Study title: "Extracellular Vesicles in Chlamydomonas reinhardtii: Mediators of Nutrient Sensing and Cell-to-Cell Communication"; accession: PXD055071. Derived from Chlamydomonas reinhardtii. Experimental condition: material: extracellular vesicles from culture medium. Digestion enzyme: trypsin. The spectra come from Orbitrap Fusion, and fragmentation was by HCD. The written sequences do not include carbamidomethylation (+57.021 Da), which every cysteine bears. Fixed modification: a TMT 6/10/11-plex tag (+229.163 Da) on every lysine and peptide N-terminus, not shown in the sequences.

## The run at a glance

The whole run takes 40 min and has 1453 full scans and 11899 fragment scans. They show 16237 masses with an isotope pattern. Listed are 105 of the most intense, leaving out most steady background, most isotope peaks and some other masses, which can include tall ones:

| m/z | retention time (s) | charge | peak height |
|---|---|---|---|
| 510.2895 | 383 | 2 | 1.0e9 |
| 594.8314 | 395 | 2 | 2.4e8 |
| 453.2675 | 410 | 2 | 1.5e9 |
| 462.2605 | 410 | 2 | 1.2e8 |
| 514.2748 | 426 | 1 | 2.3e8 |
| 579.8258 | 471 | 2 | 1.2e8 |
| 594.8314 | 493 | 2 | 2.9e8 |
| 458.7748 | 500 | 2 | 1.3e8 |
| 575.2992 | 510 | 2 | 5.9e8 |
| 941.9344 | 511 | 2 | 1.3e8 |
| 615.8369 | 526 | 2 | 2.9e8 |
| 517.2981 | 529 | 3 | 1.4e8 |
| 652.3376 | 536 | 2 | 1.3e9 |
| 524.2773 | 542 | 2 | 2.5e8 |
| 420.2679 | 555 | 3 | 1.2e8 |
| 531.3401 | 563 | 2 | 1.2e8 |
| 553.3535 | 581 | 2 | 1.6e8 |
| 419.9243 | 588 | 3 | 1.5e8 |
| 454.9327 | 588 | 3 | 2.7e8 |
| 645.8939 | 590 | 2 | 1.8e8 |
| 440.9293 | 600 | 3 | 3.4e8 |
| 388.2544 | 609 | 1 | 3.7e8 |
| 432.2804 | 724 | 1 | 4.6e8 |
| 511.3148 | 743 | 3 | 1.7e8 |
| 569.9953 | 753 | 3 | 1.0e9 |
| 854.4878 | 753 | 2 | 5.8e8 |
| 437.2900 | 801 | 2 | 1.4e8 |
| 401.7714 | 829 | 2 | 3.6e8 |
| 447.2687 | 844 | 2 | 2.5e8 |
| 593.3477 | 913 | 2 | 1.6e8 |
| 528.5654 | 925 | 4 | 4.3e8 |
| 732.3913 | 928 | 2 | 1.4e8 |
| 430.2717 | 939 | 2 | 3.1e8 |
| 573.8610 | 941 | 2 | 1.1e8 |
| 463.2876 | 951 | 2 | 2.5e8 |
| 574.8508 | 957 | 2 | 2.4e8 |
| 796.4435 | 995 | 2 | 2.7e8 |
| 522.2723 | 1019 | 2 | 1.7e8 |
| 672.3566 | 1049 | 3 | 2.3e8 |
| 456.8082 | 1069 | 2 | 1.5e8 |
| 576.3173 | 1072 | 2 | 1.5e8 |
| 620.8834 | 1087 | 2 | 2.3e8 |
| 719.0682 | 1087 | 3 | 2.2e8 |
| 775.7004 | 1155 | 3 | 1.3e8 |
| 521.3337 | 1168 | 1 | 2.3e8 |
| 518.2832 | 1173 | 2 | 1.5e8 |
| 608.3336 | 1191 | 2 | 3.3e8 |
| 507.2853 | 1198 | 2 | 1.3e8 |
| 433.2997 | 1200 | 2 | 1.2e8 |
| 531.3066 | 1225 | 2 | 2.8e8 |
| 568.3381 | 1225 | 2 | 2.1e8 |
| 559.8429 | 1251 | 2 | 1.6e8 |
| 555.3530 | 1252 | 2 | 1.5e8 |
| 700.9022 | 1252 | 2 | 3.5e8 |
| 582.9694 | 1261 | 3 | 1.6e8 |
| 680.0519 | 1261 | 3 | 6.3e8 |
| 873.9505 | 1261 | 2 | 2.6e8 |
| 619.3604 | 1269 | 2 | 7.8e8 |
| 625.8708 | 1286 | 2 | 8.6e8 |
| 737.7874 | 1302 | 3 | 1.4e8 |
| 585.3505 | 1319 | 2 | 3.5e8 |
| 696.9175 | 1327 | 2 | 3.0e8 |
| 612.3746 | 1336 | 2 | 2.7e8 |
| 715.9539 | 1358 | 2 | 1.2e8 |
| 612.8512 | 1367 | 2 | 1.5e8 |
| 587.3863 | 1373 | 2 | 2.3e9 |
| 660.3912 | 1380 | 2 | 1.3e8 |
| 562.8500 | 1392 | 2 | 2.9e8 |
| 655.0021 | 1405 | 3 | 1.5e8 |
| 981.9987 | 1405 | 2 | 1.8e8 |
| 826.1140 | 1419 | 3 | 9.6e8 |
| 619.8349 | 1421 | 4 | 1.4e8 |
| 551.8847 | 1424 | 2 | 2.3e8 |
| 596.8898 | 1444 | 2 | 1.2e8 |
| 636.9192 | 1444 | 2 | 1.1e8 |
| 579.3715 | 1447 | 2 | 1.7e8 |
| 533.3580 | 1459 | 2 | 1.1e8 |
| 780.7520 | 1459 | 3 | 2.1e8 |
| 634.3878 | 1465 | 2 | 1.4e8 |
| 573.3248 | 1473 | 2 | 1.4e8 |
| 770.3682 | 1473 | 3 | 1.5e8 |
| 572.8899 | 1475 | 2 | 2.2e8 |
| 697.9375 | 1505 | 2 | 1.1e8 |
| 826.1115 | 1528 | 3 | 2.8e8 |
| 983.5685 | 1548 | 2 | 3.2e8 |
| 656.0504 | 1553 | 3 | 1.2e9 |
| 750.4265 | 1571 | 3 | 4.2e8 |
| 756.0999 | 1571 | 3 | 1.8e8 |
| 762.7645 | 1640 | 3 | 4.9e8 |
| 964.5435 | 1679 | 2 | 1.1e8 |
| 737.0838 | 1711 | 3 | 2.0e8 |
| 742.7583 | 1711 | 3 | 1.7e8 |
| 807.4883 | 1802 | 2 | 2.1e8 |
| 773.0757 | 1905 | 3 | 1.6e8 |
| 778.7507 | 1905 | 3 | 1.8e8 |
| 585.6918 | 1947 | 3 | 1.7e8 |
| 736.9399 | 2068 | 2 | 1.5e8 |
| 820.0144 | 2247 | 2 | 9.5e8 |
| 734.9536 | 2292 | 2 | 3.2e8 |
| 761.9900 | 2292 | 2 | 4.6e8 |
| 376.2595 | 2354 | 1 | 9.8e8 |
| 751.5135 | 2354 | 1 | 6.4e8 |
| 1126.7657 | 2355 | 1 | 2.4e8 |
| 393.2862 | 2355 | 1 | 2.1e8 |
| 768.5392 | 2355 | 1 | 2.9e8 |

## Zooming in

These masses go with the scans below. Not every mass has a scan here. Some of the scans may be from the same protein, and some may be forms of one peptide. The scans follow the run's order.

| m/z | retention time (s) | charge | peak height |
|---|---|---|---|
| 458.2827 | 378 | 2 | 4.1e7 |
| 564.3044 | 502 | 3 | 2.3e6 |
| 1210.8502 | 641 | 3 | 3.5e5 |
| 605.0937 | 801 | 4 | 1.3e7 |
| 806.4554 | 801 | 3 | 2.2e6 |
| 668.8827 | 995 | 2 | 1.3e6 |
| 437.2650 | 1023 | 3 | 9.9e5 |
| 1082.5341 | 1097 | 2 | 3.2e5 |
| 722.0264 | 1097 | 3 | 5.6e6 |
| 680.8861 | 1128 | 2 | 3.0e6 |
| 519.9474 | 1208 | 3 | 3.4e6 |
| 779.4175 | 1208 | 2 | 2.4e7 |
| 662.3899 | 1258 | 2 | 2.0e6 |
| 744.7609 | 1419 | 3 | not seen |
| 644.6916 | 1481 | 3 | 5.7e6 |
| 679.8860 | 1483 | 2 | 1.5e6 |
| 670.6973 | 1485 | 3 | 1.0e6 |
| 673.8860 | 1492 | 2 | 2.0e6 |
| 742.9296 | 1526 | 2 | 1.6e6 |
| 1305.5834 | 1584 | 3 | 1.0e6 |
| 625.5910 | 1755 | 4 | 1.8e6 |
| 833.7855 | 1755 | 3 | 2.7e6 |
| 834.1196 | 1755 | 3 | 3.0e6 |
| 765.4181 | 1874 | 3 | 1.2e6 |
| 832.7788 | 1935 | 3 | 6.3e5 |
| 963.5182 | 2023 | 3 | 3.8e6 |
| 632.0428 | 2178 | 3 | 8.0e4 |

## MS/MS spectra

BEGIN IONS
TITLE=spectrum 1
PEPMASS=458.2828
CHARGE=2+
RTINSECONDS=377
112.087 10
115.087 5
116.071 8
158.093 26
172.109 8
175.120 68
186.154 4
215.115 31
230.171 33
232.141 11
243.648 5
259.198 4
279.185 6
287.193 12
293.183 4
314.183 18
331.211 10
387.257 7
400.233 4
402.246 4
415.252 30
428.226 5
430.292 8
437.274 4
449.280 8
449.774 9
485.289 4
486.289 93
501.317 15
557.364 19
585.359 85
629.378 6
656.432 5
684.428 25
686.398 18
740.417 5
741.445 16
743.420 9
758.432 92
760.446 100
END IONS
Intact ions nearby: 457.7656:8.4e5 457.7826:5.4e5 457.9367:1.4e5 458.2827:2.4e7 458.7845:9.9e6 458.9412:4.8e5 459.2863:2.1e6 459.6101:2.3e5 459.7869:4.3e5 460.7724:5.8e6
Peptide matches:
* GQAVVGR 95%
Source protein: 5-methyltetrahydropteroyltriglutamate--homocysteine S-methyltransferase (CHLRE_03g180750v5, A8JH37)
Ions assigned:
- imm R-NH3, 112.087
- y1-NH3+, 158.093
- y1+, 175.120
- y2-NH3+, 215.115
- whole tag, 230.171
- y2+, 232.141
- a1+, 259.198
- b1+, 287.193
- y3-NH3+, 314.183
- y3+, 331.211
- a2+, 387.257
- b2+, 415.252
- p-H2O++, 449.280
- p-NH3++, 449.774
- b3+, 486.289
- y5+, 501.317
- a4+, 557.364
- b4+, 585.359
- y6+, 629.378
- a5+, 656.432
- b5+, 684.428
- b6+, 741.445

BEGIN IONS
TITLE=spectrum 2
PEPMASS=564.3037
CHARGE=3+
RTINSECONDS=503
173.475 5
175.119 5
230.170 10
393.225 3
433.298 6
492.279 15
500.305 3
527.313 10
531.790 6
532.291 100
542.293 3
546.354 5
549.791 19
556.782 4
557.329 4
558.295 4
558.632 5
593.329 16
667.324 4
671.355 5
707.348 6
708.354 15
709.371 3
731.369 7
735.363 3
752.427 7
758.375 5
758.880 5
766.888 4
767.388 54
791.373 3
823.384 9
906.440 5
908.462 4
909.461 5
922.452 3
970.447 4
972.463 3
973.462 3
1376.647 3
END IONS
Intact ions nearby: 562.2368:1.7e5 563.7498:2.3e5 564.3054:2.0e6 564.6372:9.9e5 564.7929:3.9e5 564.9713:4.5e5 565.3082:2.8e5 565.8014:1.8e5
Peptide matches:
* ASRPQVDDCGK 99%
Source protein: Uncharacterized protein (CHLRE_17g744147v5, A0A2K3CS00)
Ions assigned:
- whole tag, 230.170
- y2+, 433.298
- b7++, 492.279
- b3-NH3+, 527.313
- b8++, 549.791
- p-H2O+++, 558.295
- p-NH3+++, 558.632
- y3+, 593.329
- y4+, 708.354
- b5-NH3+, 752.427
- y5+, 823.384
- y6+, 922.452

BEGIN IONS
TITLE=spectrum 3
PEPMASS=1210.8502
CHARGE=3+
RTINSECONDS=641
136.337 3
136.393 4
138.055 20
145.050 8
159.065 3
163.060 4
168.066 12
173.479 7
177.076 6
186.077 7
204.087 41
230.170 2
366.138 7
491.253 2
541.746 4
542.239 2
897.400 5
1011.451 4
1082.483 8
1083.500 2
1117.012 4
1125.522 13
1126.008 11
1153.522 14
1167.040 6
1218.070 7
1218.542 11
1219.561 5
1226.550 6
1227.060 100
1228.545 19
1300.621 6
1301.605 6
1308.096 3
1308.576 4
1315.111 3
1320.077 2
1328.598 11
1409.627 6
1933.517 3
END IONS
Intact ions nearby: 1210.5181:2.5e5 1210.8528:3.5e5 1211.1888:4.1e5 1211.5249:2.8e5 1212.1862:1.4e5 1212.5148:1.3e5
Peptide matches:
* TCYNENAAPSTTN[Glycan:HexNAc2Hex6]YTSAR with an M+2 precursor 90%
Source protein: GH16 domain-containing protein (CHLRE_02g115950v5, A0A2K3E3A1)
Ions assigned:
- ox HexNAc fragment, 138.055
- ox HexNAc-2H2O, 168.066
- ox HexNAc-H2O, 186.077
- ox HexNAc, 204.087
- whole tag, 230.170
- ox HexHexNAc, 366.138
- b2+, 491.253
- b5+, 897.400
- b6+, 1011.451
- b7+, 1082.483
- Y0++, 1125.522
- b8+, 1153.522
- Y1++, 1227.060
- Y2++, 1328.598
- Y3++, 1409.627

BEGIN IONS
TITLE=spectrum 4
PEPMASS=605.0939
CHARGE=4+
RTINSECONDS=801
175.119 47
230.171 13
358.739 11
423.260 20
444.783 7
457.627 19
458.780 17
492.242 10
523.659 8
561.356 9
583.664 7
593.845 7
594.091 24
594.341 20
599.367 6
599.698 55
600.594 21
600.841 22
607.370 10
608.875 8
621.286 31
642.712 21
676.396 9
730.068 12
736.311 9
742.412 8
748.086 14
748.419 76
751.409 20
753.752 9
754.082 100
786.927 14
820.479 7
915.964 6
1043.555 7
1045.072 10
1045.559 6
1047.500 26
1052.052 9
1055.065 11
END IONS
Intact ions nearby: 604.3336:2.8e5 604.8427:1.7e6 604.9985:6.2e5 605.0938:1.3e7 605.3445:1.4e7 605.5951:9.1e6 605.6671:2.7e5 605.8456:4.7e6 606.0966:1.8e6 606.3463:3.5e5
Peptide matches:
* KEEAPKPTLDETTDR 99%
Source protein: Charged multivesicular body protein 5 (CHLRE_13g577950v5, A0A2K3D047)
Ions assigned:
- y1+, 175.119
- whole tag, 230.171
- b2++, 358.739
- b3++, 423.260
- b6+++, 457.627
- b4++, 458.780
- y4+, 492.242
- b8+++, 523.659
- b9+++, 561.356
- b10+++, 599.698
- p-H2O++++, 600.594
- p-NH3++++, 600.841
- y5+, 621.286
- b11+++, 642.712
- b12+++, 676.396
- y6+, 736.311
- y11-H2O++, 742.412
- b14+++, 748.419
- y11++, 751.409
- y12++, 786.927
- y14++, 915.964
- y9+, 1047.500

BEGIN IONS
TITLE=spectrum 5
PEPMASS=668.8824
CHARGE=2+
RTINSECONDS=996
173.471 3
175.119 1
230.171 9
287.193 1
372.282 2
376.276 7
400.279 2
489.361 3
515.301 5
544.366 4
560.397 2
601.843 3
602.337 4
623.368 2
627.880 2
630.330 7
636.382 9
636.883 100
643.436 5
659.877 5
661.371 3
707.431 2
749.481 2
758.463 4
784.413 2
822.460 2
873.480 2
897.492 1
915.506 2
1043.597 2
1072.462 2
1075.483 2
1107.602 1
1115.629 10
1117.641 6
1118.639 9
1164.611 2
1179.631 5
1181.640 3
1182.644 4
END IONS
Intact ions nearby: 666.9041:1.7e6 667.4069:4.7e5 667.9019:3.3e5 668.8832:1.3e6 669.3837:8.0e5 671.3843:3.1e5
Peptide matches:
* GIDDM[Oxidation]ALK 99%
Source protein: T-complex protein 1 subunit alpha (CHLRE_10g439100v5, A8IIP9)
Ions assigned:
- whole tag, 230.171
- b1+, 287.193
- a2+, 372.282
- y1+, 376.276
- b2+, 400.279
- y2+, 489.361
- b3+, 515.301
- y3+, 560.397
- a4+, 602.337
- b4+, 630.330
- p-CH4SO++, 636.883
- y4-CH4SO+, 643.436
- p-H2O++, 659.877
- y4+, 707.431
- y5-CH4SO+, 758.463
- y5+, 822.460
- b7-CH4SO+, 897.492

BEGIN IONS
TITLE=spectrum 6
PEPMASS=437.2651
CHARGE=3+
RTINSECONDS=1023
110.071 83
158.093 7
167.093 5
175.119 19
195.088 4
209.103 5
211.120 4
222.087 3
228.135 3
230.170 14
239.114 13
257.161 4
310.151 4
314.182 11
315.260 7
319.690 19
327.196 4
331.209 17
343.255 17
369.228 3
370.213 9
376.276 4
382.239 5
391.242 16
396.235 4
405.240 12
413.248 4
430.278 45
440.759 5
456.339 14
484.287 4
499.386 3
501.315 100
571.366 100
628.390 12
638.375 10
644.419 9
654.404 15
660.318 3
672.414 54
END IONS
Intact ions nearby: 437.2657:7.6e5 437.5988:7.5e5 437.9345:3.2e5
Peptide matches:
* LLDTHAVGVR 99%
Source protein: Proteasome subunit alpha type (CHLRE_10g418100v5, A8ID63)
Ions assigned:
- imm H, 110.071
- y1-NH3+, 158.093
- y1+, 175.119
- int. HA, 209.103
- int. TH-CO, 211.120
- int. AVG, 228.135
- whole tag, 230.170
- int. TH, 239.114
- y2-NH3+, 257.161
- int. THA, 310.151
- y3-NH3+, 314.182
- a1+, 315.260
- y6++, 319.690
- y3+, 331.209
- b1+, 343.255
- y7++, 370.213
- b5-H2O++, 396.235
- b5++, 405.240
- y4-NH3+, 413.248
- y4+, 430.278
- b6++, 440.759
- b2+, 456.339
- y5-NH3+, 484.287
- y5+, 501.315
- b3+, 571.366
- y6+, 638.375
- a4+, 644.419
- b4-H2O+, 654.404
- b4+, 672.414

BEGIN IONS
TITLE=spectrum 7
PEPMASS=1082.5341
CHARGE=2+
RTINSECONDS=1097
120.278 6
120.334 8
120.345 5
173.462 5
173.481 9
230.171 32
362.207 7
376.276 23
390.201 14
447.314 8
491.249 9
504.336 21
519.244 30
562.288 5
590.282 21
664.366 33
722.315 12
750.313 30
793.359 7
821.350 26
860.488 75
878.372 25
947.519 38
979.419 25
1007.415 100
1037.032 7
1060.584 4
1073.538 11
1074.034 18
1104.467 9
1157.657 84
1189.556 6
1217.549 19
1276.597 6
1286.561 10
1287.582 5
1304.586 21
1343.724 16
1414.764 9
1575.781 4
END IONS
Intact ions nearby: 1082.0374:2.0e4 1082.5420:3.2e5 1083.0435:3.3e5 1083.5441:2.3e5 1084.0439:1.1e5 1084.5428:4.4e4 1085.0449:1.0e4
Peptide matches:
* CEACAGEPLSPVCGAK 99%
Source protein: Kazal-like domain-containing protein (CHLRE_17g731800v5, A0A2K3CR10)
Ions assigned:
- whole tag, 230.171
- a1+, 362.207
- y1+, 376.276
- b1+, 390.201
- y2+, 447.314
- a2+, 491.249
- y3+, 504.336
- b2+, 519.244
- a3+, 562.288
- b3+, 590.282
- y4+, 664.366
- a4+, 722.315
- b4+, 750.313
- a5+, 793.359
- b5+, 821.350
- y6+, 860.488
- b6+, 878.372
- y7+, 947.519
- a7+, 979.419
- b7+, 1007.415
- p-H2O++, 1073.538
- p-H2O++ iso1, 1074.034
- b8+, 1104.467
- y9+, 1157.657
- a9+, 1189.556
- b9+, 1217.549
- a10+, 1276.597
- b10+, 1304.586
- y11+, 1343.724
- y12+, 1414.764

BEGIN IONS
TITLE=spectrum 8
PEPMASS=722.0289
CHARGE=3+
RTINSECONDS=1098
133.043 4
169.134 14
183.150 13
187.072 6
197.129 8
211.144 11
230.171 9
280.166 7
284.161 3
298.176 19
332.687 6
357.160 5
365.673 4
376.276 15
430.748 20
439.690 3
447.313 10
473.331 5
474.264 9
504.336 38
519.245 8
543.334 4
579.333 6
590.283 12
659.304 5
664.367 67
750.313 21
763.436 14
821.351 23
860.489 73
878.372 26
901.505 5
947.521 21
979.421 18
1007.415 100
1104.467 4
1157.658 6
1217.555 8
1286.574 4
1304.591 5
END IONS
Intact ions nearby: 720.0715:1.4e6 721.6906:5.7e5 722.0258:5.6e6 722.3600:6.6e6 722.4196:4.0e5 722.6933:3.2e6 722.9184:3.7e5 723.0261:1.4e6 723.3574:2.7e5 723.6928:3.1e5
Same neutral mass as scan 7, at another charge and at about the same time. The peaks in common include that scan's b10+, y1+, y2+, y3+, y4+, y6+, y7+ and y9+.
Peptide matches:
* CEACAGEPLSPVCGAK 99%
Source protein: Kazal-like domain-containing protein (CHLRE_17g731800v5, A0A2K3CR10)
Ions assigned:
- imm C(cam), 133.043
- int. PV-CO, 169.134
- int. PL-CO, 183.150
- int. GE, 187.072
- int. PV, 197.129
- int. PL, 211.144
- whole tag, 230.171
- int. PLS-H2O, 280.166
- int. SPV, 284.161
- int. PLS, 298.176
- y4++, 332.687
- int. PVC, 357.160
- y1+, 376.276
- y6++, 430.748
- y2+, 447.313
- y7++, 474.264
- y3+, 504.336
- b2+, 519.245
- y9++, 579.333
- b3+, 590.283
- y4+, 664.367
- b4+, 750.313
- y5+, 763.436
- b5+, 821.351
- y6+, 860.489
- b6+, 878.372
- y7+, 947.521
- a7+, 979.421
- b7+, 1007.415
- b8+, 1104.467
- y9+, 1157.658
- b9+, 1217.555
- b10-H2O+, 1286.574
- b10+, 1304.591

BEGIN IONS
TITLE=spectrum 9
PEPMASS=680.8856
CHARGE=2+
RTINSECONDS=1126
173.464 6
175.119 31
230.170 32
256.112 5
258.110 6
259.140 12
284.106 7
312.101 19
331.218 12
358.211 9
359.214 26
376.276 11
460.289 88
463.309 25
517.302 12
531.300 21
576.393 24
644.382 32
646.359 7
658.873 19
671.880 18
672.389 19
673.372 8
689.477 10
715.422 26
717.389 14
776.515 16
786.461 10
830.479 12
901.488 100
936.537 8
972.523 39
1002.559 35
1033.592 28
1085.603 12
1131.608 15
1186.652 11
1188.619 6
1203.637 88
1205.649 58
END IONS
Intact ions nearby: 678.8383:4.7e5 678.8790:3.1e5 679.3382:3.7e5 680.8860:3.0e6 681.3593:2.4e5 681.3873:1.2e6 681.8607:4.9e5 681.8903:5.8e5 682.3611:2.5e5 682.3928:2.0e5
Peptide matches:
* ETALAADALTR 99%
Source protein: Uncharacterized protein (CHLRE_17g744147v5, A0A2K3CS00)
Ions assigned:
- y1+, 175.119
- whole tag, 230.170
- int. AAD, 258.110
- y2-NH3+, 259.140
- a1+, 331.218
- b1+, 359.214
- y4+, 460.289
- b3+, 531.300
- b4+, 644.382
- y6+, 646.359
- p-H2O++, 671.880
- b5+, 715.422
- y7+, 717.389
- b6+, 786.461
- y8+, 830.479
- b7+, 901.488
- b8+, 972.523
- y10+, 1002.559
- b9+, 1085.603
- b10+, 1186.652

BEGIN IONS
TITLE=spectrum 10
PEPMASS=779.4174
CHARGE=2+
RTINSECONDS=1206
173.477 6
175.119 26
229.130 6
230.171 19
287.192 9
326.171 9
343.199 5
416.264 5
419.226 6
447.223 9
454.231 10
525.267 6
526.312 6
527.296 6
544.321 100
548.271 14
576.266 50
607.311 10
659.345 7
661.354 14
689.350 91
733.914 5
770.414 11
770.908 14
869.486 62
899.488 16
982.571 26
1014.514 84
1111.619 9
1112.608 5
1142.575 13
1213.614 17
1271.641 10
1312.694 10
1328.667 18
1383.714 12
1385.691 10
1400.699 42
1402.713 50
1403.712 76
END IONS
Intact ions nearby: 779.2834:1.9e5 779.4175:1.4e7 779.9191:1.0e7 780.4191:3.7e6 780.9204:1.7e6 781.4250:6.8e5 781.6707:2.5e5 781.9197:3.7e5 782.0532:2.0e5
Peptide matches:
* GCELPLDQAVAR 99%
Source protein: 5-methyltetrahydropteroyltriglutamate--homocysteine S-methyltransferase (CHLRE_03g180750v5, A8JH37)
Ions assigned:
- y1+, 175.119
- y2-NH3+, 229.130
- whole tag, 230.171
- b1+, 287.192
- int. PLD, 326.171
- y4+, 416.264
- a2+, 419.226
- b2+, 447.223
- int. PLDQ, 454.231
- int. PLDQA, 525.267
- y5-NH3+, 527.296
- y5+, 544.321
- a3+, 548.271
- b3+, 576.266
- y6+, 659.345
- a4+, 661.354
- b4+, 689.350
- p-H2O++, 770.414
- p-NH3++, 770.908
- y8+, 869.486
- b6+, 899.488
- y9+, 982.571
- b7+, 1014.514
- y10+, 1111.619
- b8+, 1142.575
- b9+, 1213.614
- y11+, 1271.641
- b11+, 1383.714

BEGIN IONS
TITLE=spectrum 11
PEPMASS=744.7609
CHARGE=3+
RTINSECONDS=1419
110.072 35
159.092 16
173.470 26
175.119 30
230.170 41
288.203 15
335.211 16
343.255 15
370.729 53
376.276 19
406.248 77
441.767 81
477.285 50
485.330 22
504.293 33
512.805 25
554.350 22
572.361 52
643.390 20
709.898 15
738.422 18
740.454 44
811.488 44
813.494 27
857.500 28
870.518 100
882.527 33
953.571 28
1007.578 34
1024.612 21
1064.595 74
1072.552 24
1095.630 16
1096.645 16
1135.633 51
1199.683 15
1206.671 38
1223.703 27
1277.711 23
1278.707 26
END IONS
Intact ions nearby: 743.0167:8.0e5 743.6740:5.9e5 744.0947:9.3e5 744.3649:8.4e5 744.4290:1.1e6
Peptide matches:
* LAASPAAAAAAAGHGAVVQLQR with an M+2 precursor 99%
Source protein: 5-methyltetrahydropteroyltriglutamate--homocysteine S-methyltransferase (CHLRE_03g180750v5, A8JH37)
Ions assigned:
- imm H, 110.072
- y1+, 175.119
- whole tag, 230.170
- b1+, 343.255
- b3+, 485.330
- y9++, 504.293
- b4-H2O+, 554.350
- b4+, 572.361
- y5+, 643.390
- p-NH3+++, 738.422
- b6+, 740.454
- b7+, 811.488
- y7+, 813.494
- y8+, 870.518
- b8+, 882.527
- b9+, 953.571
- y9+, 1007.578
- b10+, 1024.612
- y10+, 1064.595
- b11+, 1095.630
- y11+, 1135.633
- y12+, 1206.671
- b13+, 1223.703
- y13+, 1277.711
- y13+ iso1, 1278.707

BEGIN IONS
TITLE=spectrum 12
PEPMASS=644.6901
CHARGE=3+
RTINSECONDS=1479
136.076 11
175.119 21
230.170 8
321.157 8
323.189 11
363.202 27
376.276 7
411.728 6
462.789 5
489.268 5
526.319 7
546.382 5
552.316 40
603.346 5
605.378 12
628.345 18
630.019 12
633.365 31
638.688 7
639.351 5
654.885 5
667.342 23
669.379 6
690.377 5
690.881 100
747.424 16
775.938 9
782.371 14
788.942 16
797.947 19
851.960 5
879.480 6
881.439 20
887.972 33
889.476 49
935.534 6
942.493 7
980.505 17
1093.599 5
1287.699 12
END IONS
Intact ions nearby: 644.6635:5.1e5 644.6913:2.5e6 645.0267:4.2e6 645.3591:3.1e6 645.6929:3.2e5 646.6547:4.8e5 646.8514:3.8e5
Peptide matches:
* CVRPPLVVDDITYR 99%
Source protein: 5-methyltetrahydropteroyltriglutamate--homocysteine S-methyltransferase (CHLRE_03g180750v5, A8JH37)
Ions assigned:
- imm Y, 136.076
- y1+, 175.119
- whole tag, 230.170
- y2-NH3+, 321.157
- b3++, 323.189
- b4-NH3++, 363.202
- b5-NH3++, 411.728
- b2+, 489.268
- b7++, 526.319
- y4+, 552.316
- b3-NH3+, 628.345
- b9++, 633.365
- p-H2O+++, 638.688
- y5+, 667.342
- b10++, 690.881
- b11++, 747.424
- y6+, 782.371
- b12-H2O++, 788.942
- b12++, 797.947
- b13++, 879.480
- y7+, 881.439
- b6-NH3+, 935.534
- y8+, 980.505
- y9+, 1093.599
- y11+, 1287.699

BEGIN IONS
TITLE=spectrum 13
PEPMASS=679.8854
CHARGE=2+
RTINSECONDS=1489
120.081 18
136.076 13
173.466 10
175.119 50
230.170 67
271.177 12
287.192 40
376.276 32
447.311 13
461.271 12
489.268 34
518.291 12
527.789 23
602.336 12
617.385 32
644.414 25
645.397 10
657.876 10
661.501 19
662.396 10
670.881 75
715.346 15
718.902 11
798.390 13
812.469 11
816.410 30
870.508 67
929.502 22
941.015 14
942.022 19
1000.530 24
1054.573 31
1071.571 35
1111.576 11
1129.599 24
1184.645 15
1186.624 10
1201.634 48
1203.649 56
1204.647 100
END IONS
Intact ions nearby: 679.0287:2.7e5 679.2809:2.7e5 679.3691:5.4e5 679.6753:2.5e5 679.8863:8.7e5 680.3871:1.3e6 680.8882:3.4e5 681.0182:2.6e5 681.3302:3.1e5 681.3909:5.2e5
Peptide matches:
* GW[Oxidation]PETIAALR 90%
Source protein: 5-methyltetrahydropteroyltriglutamate--homocysteine S-methyltransferase (CHLRE_03g180750v5, A8JH37)
Ions assigned:
- y1+, 175.119
- whole tag, 230.170
- y2-NH3+, 271.177
- b1+, 287.192
- a2+, 461.271
- b2+, 489.268
- y9-H2O++, 527.789
- y6+, 644.414
- p-H2O++, 670.881
- b5-H2O+, 798.390
- b5+, 816.410
- y8+, 870.508
- b6+, 929.502
- b7+, 1000.530
- y9-H2O+, 1054.573
- b8+, 1071.571
- b9+, 1184.645

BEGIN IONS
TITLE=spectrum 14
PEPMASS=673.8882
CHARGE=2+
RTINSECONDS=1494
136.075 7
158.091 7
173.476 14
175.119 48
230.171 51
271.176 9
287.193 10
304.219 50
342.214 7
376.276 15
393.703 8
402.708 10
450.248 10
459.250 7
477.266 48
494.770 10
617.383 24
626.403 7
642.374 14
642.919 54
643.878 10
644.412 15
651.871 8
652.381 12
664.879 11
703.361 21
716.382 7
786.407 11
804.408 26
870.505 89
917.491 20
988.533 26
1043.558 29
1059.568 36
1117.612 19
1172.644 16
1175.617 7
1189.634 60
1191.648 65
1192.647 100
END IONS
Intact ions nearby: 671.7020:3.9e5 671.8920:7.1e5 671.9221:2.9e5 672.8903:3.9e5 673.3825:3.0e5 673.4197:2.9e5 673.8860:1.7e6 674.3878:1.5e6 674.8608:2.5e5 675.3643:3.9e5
Relative to scan 13, this peptide measures about 11.99 Da lighter. Shared peaks include that scan's b1+, y1+, y6+ and y8+. Shifted by that mass: scan 13's b2+ to 477.266, b5+ to 804.408, b6+ to 917.491, b7+ to 988.533, b8+ to 1059.568.
Peptide matches:
* GW[Trp->Kynurenin]PETIAALR 90%
Source protein: 5-methyltetrahydropteroyltriglutamate--homocysteine S-methyltransferase (CHLRE_03g180750v5, A8JH37)
Ions assigned:
- y1-NH3+, 158.091
- y1+, 175.119
- whole tag, 230.171
- y2-NH3+, 271.176
- b1+, 287.193
- y3-NH3+, 342.214
- b2+, 477.266
- y6-H2O+, 626.403
- y6+, 644.412
- p-H2O++, 664.879
- b4+, 703.361
- b5-H2O+, 786.407
- b5+, 804.408
- y8+, 870.505
- b6+, 917.491
- b7+, 988.533
- y9-NH3+, 1043.558
- b8+, 1059.568
- b9+, 1172.644

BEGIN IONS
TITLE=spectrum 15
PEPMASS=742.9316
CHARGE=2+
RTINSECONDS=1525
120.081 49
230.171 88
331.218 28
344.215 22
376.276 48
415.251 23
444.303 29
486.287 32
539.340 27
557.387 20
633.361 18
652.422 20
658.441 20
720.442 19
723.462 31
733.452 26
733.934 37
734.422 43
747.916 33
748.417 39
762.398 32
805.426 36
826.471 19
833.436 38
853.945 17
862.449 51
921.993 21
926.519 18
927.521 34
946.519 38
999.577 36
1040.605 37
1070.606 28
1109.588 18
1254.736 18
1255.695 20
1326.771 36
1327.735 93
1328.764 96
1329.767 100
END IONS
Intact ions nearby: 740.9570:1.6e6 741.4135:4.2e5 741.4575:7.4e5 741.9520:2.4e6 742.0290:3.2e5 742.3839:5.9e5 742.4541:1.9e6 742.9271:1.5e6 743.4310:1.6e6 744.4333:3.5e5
Peptide matches:
* NAAFEALYK 99%
Source protein: Uncharacterized protein (CHLRE_17g744147v5, A0A2K3CS00)
Ions assigned:
- imm F, 120.081
- whole tag, 230.171
- b1+, 344.215
- y1+, 376.276
- b2+, 415.251
- b3+, 486.287
- y2+, 539.340
- b4+, 633.361
- y3+, 652.422
- y4+, 723.462
- p-H2O++, 733.934
- p-NH3++, 734.422
- b5+, 762.398
- b6+, 833.436
- b7+, 946.519
- y6+, 999.577
- y7+, 1070.606
- b8+, 1109.588

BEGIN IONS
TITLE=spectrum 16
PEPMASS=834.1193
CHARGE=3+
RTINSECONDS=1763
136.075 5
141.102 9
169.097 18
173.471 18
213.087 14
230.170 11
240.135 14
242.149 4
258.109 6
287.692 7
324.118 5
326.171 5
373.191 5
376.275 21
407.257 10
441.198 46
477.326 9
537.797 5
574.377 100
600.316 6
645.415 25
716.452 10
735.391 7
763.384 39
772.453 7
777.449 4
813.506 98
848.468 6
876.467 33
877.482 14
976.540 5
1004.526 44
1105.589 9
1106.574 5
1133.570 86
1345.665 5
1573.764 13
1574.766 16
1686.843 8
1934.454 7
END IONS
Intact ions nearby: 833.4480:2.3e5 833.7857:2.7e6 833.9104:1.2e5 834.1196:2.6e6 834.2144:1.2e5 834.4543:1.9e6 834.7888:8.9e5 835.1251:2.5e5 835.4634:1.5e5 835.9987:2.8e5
Peptide matches:
* EGPSYLQEPDLDLPAAPTK with an M+1 precursor 99%
Source protein: Charged multivesicular body protein 5 (CHLRE_13g577950v5, A0A2K3D047)
Ions assigned:
- imm Y, 136.075
- int. PA-CO, 141.102
- int. PA, 169.097
- int. PD, 213.087
- whole tag, 230.170
- int. PAA, 240.135
- int. LQ, 242.149
- int. QE, 258.109
- y3++, 287.692
- int. PDL, 326.171
- y1+, 376.275
- y6++, 407.257
- int. PDLD, 441.198
- y2+, 477.326
- y3+, 574.377
- b4+, 600.316
- y4+, 645.415
- y5+, 716.452
- a5+, 735.391
- b5+, 763.384
- y6+, 813.506
- a6+, 848.468
- b6+, 876.467
- b7+, 1004.526
- b8+, 1133.570
- b12+, 1573.764
- b12+ iso1, 1574.766
- b13+, 1686.843

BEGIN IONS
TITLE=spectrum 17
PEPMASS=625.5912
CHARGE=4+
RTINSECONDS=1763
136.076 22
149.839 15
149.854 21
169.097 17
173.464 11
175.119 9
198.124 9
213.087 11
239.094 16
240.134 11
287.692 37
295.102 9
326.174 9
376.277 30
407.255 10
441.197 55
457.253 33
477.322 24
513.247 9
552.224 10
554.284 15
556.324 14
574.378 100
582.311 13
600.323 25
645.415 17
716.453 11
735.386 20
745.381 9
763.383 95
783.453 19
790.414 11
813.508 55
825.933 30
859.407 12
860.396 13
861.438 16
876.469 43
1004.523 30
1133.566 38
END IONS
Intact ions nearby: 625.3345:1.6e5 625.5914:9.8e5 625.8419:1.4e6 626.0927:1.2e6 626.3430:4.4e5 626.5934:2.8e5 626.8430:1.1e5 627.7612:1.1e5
Peptide matches:
* EGPSYLQEPDLDLPAAPTK 99%
Source protein: Charged multivesicular body protein 5 (CHLRE_13g577950v5, A0A2K3D047)
Ions assigned:
- imm Y, 136.076
- int. PA, 169.097
- int. PD, 213.087
- int. PAA, 240.134
- y3++, 287.692
- int. PDL, 326.174
- y1+, 376.277
- y6++, 407.255
- int. PDLD, 441.197
- y2+, 477.322
- int. PDLDL, 554.284
- y3+, 574.378
- b4-H2O+, 582.311
- b4+, 600.323
- y4+, 645.415
- y5+, 716.453
- a5+, 735.386
- b5-H2O+, 745.381
- b5+, 763.383
- y6+, 813.508
- b6+, 876.469
- b7+, 1004.523
- b8+, 1133.566

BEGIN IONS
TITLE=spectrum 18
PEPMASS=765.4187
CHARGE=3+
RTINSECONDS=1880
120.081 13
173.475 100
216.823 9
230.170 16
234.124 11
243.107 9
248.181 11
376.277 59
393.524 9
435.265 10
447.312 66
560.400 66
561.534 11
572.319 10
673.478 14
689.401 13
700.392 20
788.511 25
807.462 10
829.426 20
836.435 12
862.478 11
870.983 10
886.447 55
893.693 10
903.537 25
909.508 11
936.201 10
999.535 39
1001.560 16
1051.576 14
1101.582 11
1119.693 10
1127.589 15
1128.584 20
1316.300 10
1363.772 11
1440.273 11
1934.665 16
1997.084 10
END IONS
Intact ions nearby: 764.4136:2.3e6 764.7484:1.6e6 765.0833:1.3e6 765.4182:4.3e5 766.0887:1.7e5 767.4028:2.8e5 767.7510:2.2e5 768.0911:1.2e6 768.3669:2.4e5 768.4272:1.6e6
Peptide matches:
* VENQEGIQNFDDILAK with an M+3 precursor 99%
Source protein: Pyruvate kinase (CHLRE_12g533550v5, A8IVR6)
Ions assigned:
- imm F, 120.081
- whole tag, 230.170
- int. NQ, 243.107
- y1+, 376.277
- y2+, 447.312
- y3+, 560.400
- b3+, 572.319
- y4+, 673.478
- b4+, 700.392
- y5+, 788.511
- b5+, 829.426
- b6+, 886.447
- y6+, 903.537
- b7+, 999.535
- b8+, 1127.589
- b8+ iso1, 1128.584

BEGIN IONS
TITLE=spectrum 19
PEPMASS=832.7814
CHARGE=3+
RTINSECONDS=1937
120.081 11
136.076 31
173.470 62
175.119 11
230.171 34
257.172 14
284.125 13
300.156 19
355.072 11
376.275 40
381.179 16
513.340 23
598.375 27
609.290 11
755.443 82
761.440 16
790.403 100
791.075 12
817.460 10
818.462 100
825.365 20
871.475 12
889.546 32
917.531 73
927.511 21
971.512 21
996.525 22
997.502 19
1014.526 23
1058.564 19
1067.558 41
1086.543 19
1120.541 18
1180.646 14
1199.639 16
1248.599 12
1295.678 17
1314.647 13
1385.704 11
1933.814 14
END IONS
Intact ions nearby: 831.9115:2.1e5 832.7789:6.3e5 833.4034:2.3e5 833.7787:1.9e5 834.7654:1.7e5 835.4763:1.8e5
Peptide matches:
* SPALYGVPPADLDTDPLLQER 99%
Source protein: Uncharacterized protein (CHLRE_17g744147v5, A0A2K3CS00)
Ions assigned:
- imm Y, 136.076
- y1+, 175.119
- whole tag, 230.171
- int. PAD, 284.125
- int. ADL, 300.156
- int. PPAD, 381.179
- b4+, 598.375
- int. PPADLD, 609.290
- y6+, 755.443
- b5+, 761.440
- y14++, 790.403
- b6+, 818.462
- b7+, 917.531
- y8+, 971.512
- y18-H2O++, 997.502
- y9+, 1086.543
- y10+, 1199.639
- y11+, 1314.647
- y12+, 1385.704

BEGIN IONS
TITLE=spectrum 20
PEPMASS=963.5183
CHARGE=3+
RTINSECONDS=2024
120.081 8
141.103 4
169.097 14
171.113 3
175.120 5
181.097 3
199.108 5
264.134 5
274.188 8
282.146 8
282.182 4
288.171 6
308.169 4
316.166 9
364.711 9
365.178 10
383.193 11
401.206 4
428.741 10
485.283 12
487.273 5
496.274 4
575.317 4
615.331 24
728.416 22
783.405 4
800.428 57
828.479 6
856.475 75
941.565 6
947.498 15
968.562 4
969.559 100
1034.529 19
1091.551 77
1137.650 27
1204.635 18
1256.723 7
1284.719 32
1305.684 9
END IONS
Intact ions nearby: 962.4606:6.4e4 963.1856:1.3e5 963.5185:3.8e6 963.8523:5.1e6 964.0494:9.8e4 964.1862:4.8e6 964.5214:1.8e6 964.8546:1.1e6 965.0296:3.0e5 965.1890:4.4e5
Peptide matches:
* EQQLQLPAFPTTTIGSFPQTAEVR 99%
Source protein: 5-methyltetrahydropteroyltriglutamate--homocysteine S-methyltransferase (CHLRE_03g180750v5, A8JH37)
Ions assigned:
- imm F, 120.081
- int. PA-CO, 141.103
- int. PA, 169.097
- int. IG, 171.113
- y1+, 175.120
- int. PT-H2O, 181.097
- int. PT, 199.108
- y2+, 274.188
- int. LPA, 282.182
- int. PAF, 316.166
- int. PTTT, 401.206
- b2+, 487.273
- y5+, 575.317
- b3+, 615.331
- b4+, 728.416
- y7-NH3+, 783.405
- y7+, 800.428
- a5+, 828.479
- b5+, 856.475
- a6+, 941.565
- y8+, 947.498
- b6+, 969.559
- y9+, 1034.529
- y10+, 1091.551
- b8+, 1137.650
- y11+, 1204.635
- a9+, 1256.723
- b9+, 1284.719
- y12+, 1305.684

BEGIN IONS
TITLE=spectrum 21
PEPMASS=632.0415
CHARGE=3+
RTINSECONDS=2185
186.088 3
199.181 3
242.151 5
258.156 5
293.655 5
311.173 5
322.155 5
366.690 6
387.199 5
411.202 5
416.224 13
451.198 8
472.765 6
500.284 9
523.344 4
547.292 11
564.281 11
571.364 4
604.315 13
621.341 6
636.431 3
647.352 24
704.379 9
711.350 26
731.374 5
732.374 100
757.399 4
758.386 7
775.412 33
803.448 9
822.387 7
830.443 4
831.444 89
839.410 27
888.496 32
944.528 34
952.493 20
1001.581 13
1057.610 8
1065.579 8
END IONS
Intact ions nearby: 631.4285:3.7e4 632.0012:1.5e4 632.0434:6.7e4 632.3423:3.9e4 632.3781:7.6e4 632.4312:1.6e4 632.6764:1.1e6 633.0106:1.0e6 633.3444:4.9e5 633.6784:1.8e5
Peptide matches:
* EVLPYVEQALFK 90%
Source protein: Uncharacterized protein (CHLRE_07g352850v5, A8IUC3)
Ions assigned:
- y2+, 523.344
- b3+, 571.364
- y3+, 636.431
Further peaks fit a co-eluting peptide: ESTGQVLLQFLEM[Oxidation]R (3+), giving y2+ 322.155, y3+ 451.198, b3+ 547.292, y4+ 564.281, b4+ 604.315, y5+ 711.350, b5+ 732.374, b6+ 831.444, y6+ 839.410, b7+ 944.528, y7+ 952.493, b8+ 1057.610, y8+ 1065.579

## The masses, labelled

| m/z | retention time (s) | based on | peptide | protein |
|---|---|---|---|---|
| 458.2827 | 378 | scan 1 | GQAVVGR | 5-methyltetrahydropteroyltriglutamate--homocysteine S-methyltransferase (A8JH37) |
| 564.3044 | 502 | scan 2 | ASRPQVDDCGK | Uncharacterized protein (A0A2K3CS00) |
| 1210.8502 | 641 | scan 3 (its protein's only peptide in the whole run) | TCYNENAAPSTTN[Glycan:HexNAc2Hex6]YTSAR with an M+2 precursor | GH16 domain-containing protein (A0A2K3E3A1) (rests on one peptide) |
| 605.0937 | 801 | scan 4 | KEEAPKPTLDETTDR | Charged multivesicular body protein 5 (A0A2K3D047) |
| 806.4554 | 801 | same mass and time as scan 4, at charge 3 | KEEAPKPTLDETTDR | Charged multivesicular body protein 5 (A0A2K3D047) |
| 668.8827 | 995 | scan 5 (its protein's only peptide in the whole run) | GIDDM[Oxidation]ALK | T-complex protein 1 subunit alpha (A8IIP9) (rests on one peptide) |
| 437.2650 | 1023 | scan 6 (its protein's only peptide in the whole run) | LLDTHAVGVR | Proteasome subunit alpha type (A8ID63) (rests on one peptide) |
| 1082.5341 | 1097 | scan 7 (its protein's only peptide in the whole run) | CEACAGEPLSPVCGAK | Kazal-like domain-containing protein (A0A2K3CR10) (rests on one peptide) |
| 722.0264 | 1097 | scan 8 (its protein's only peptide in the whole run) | CEACAGEPLSPVCGAK | Kazal-like domain-containing protein (A0A2K3CR10) (rests on one peptide) |
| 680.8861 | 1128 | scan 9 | ETALAADALTR | Uncharacterized protein (A0A2K3CS00) |
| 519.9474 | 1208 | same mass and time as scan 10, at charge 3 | GCELPLDQAVAR | 5-methyltetrahydropteroyltriglutamate--homocysteine S-methyltransferase (A8JH37) |
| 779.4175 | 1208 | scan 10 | GCELPLDQAVAR | 5-methyltetrahydropteroyltriglutamate--homocysteine S-methyltransferase (A8JH37) |
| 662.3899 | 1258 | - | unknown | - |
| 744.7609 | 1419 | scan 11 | LAASPAAAAAAAGHGAVVQLQR with an M+2 precursor | 5-methyltetrahydropteroyltriglutamate--homocysteine S-methyltransferase (A8JH37) |
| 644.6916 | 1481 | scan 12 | CVRPPLVVDDITYR | 5-methyltetrahydropteroyltriglutamate--homocysteine S-methyltransferase (A8JH37) |
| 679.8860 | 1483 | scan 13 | GW[Oxidation]PETIAALR | 5-methyltetrahydropteroyltriglutamate--homocysteine S-methyltransferase (A8JH37) |
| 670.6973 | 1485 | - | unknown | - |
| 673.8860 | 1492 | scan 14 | GW[Trp->Kynurenin]PETIAALR | 5-methyltetrahydropteroyltriglutamate--homocysteine S-methyltransferase (A8JH37) |
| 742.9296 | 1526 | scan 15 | NAAFEALYK | Uncharacterized protein (A0A2K3CS00) |
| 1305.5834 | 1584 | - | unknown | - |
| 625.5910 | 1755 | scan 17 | EGPSYLQEPDLDLPAAPTK | Charged multivesicular body protein 5 (A0A2K3D047) |
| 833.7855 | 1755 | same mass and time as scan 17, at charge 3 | EGPSYLQEPDLDLPAAPTK | Charged multivesicular body protein 5 (A0A2K3D047) |
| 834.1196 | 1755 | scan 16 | EGPSYLQEPDLDLPAAPTK with an M+1 precursor | Charged multivesicular body protein 5 (A0A2K3D047) |
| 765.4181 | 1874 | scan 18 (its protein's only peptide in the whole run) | VENQEGIQNFDDILAK with an M+3 precursor | Pyruvate kinase (A8IVR6) (rests on one peptide) |
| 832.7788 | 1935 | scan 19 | SPALYGVPPADLDTDPLLQER | Uncharacterized protein (A0A2K3CS00) |
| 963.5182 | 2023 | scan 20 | EQQLQLPAFPTTTIGSFPQTAEVR | 5-methyltetrahydropteroyltriglutamate--homocysteine S-methyltransferase (A8JH37) |
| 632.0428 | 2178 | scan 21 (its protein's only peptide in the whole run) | EVLPYVEQALFK | Uncharacterized protein (A8IUC3) (rests on one peptide) |

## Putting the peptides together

- Scans 1, 10, 11, 12, 13, 14 and 20: 6 peptides of 5-methyltetrahydropteroyltriglutamate--homocysteine S-methyltransferase (CHLRE_03g180750v5, A8JH37). These scans cover residues 150-156, 175-186, 386-407, 437-460, 535-548 and 755-764 of its 815 residues.
- Scans 2, 9, 15 and 19: 4 peptides of Uncharacterized protein (CHLRE_17g744147v5, A0A2K3CS00). These scans cover residues 756-766, 948-968, 1332-1340 and 1714-1724 of its 2168 residues.
- Scans 4, 16 and 17: 2 peptides of Charged multivesicular body protein 5 (CHLRE_13g577950v5, A0A2K3D047). These scans cover residues 9-23 and 186-204 of its 216 residues.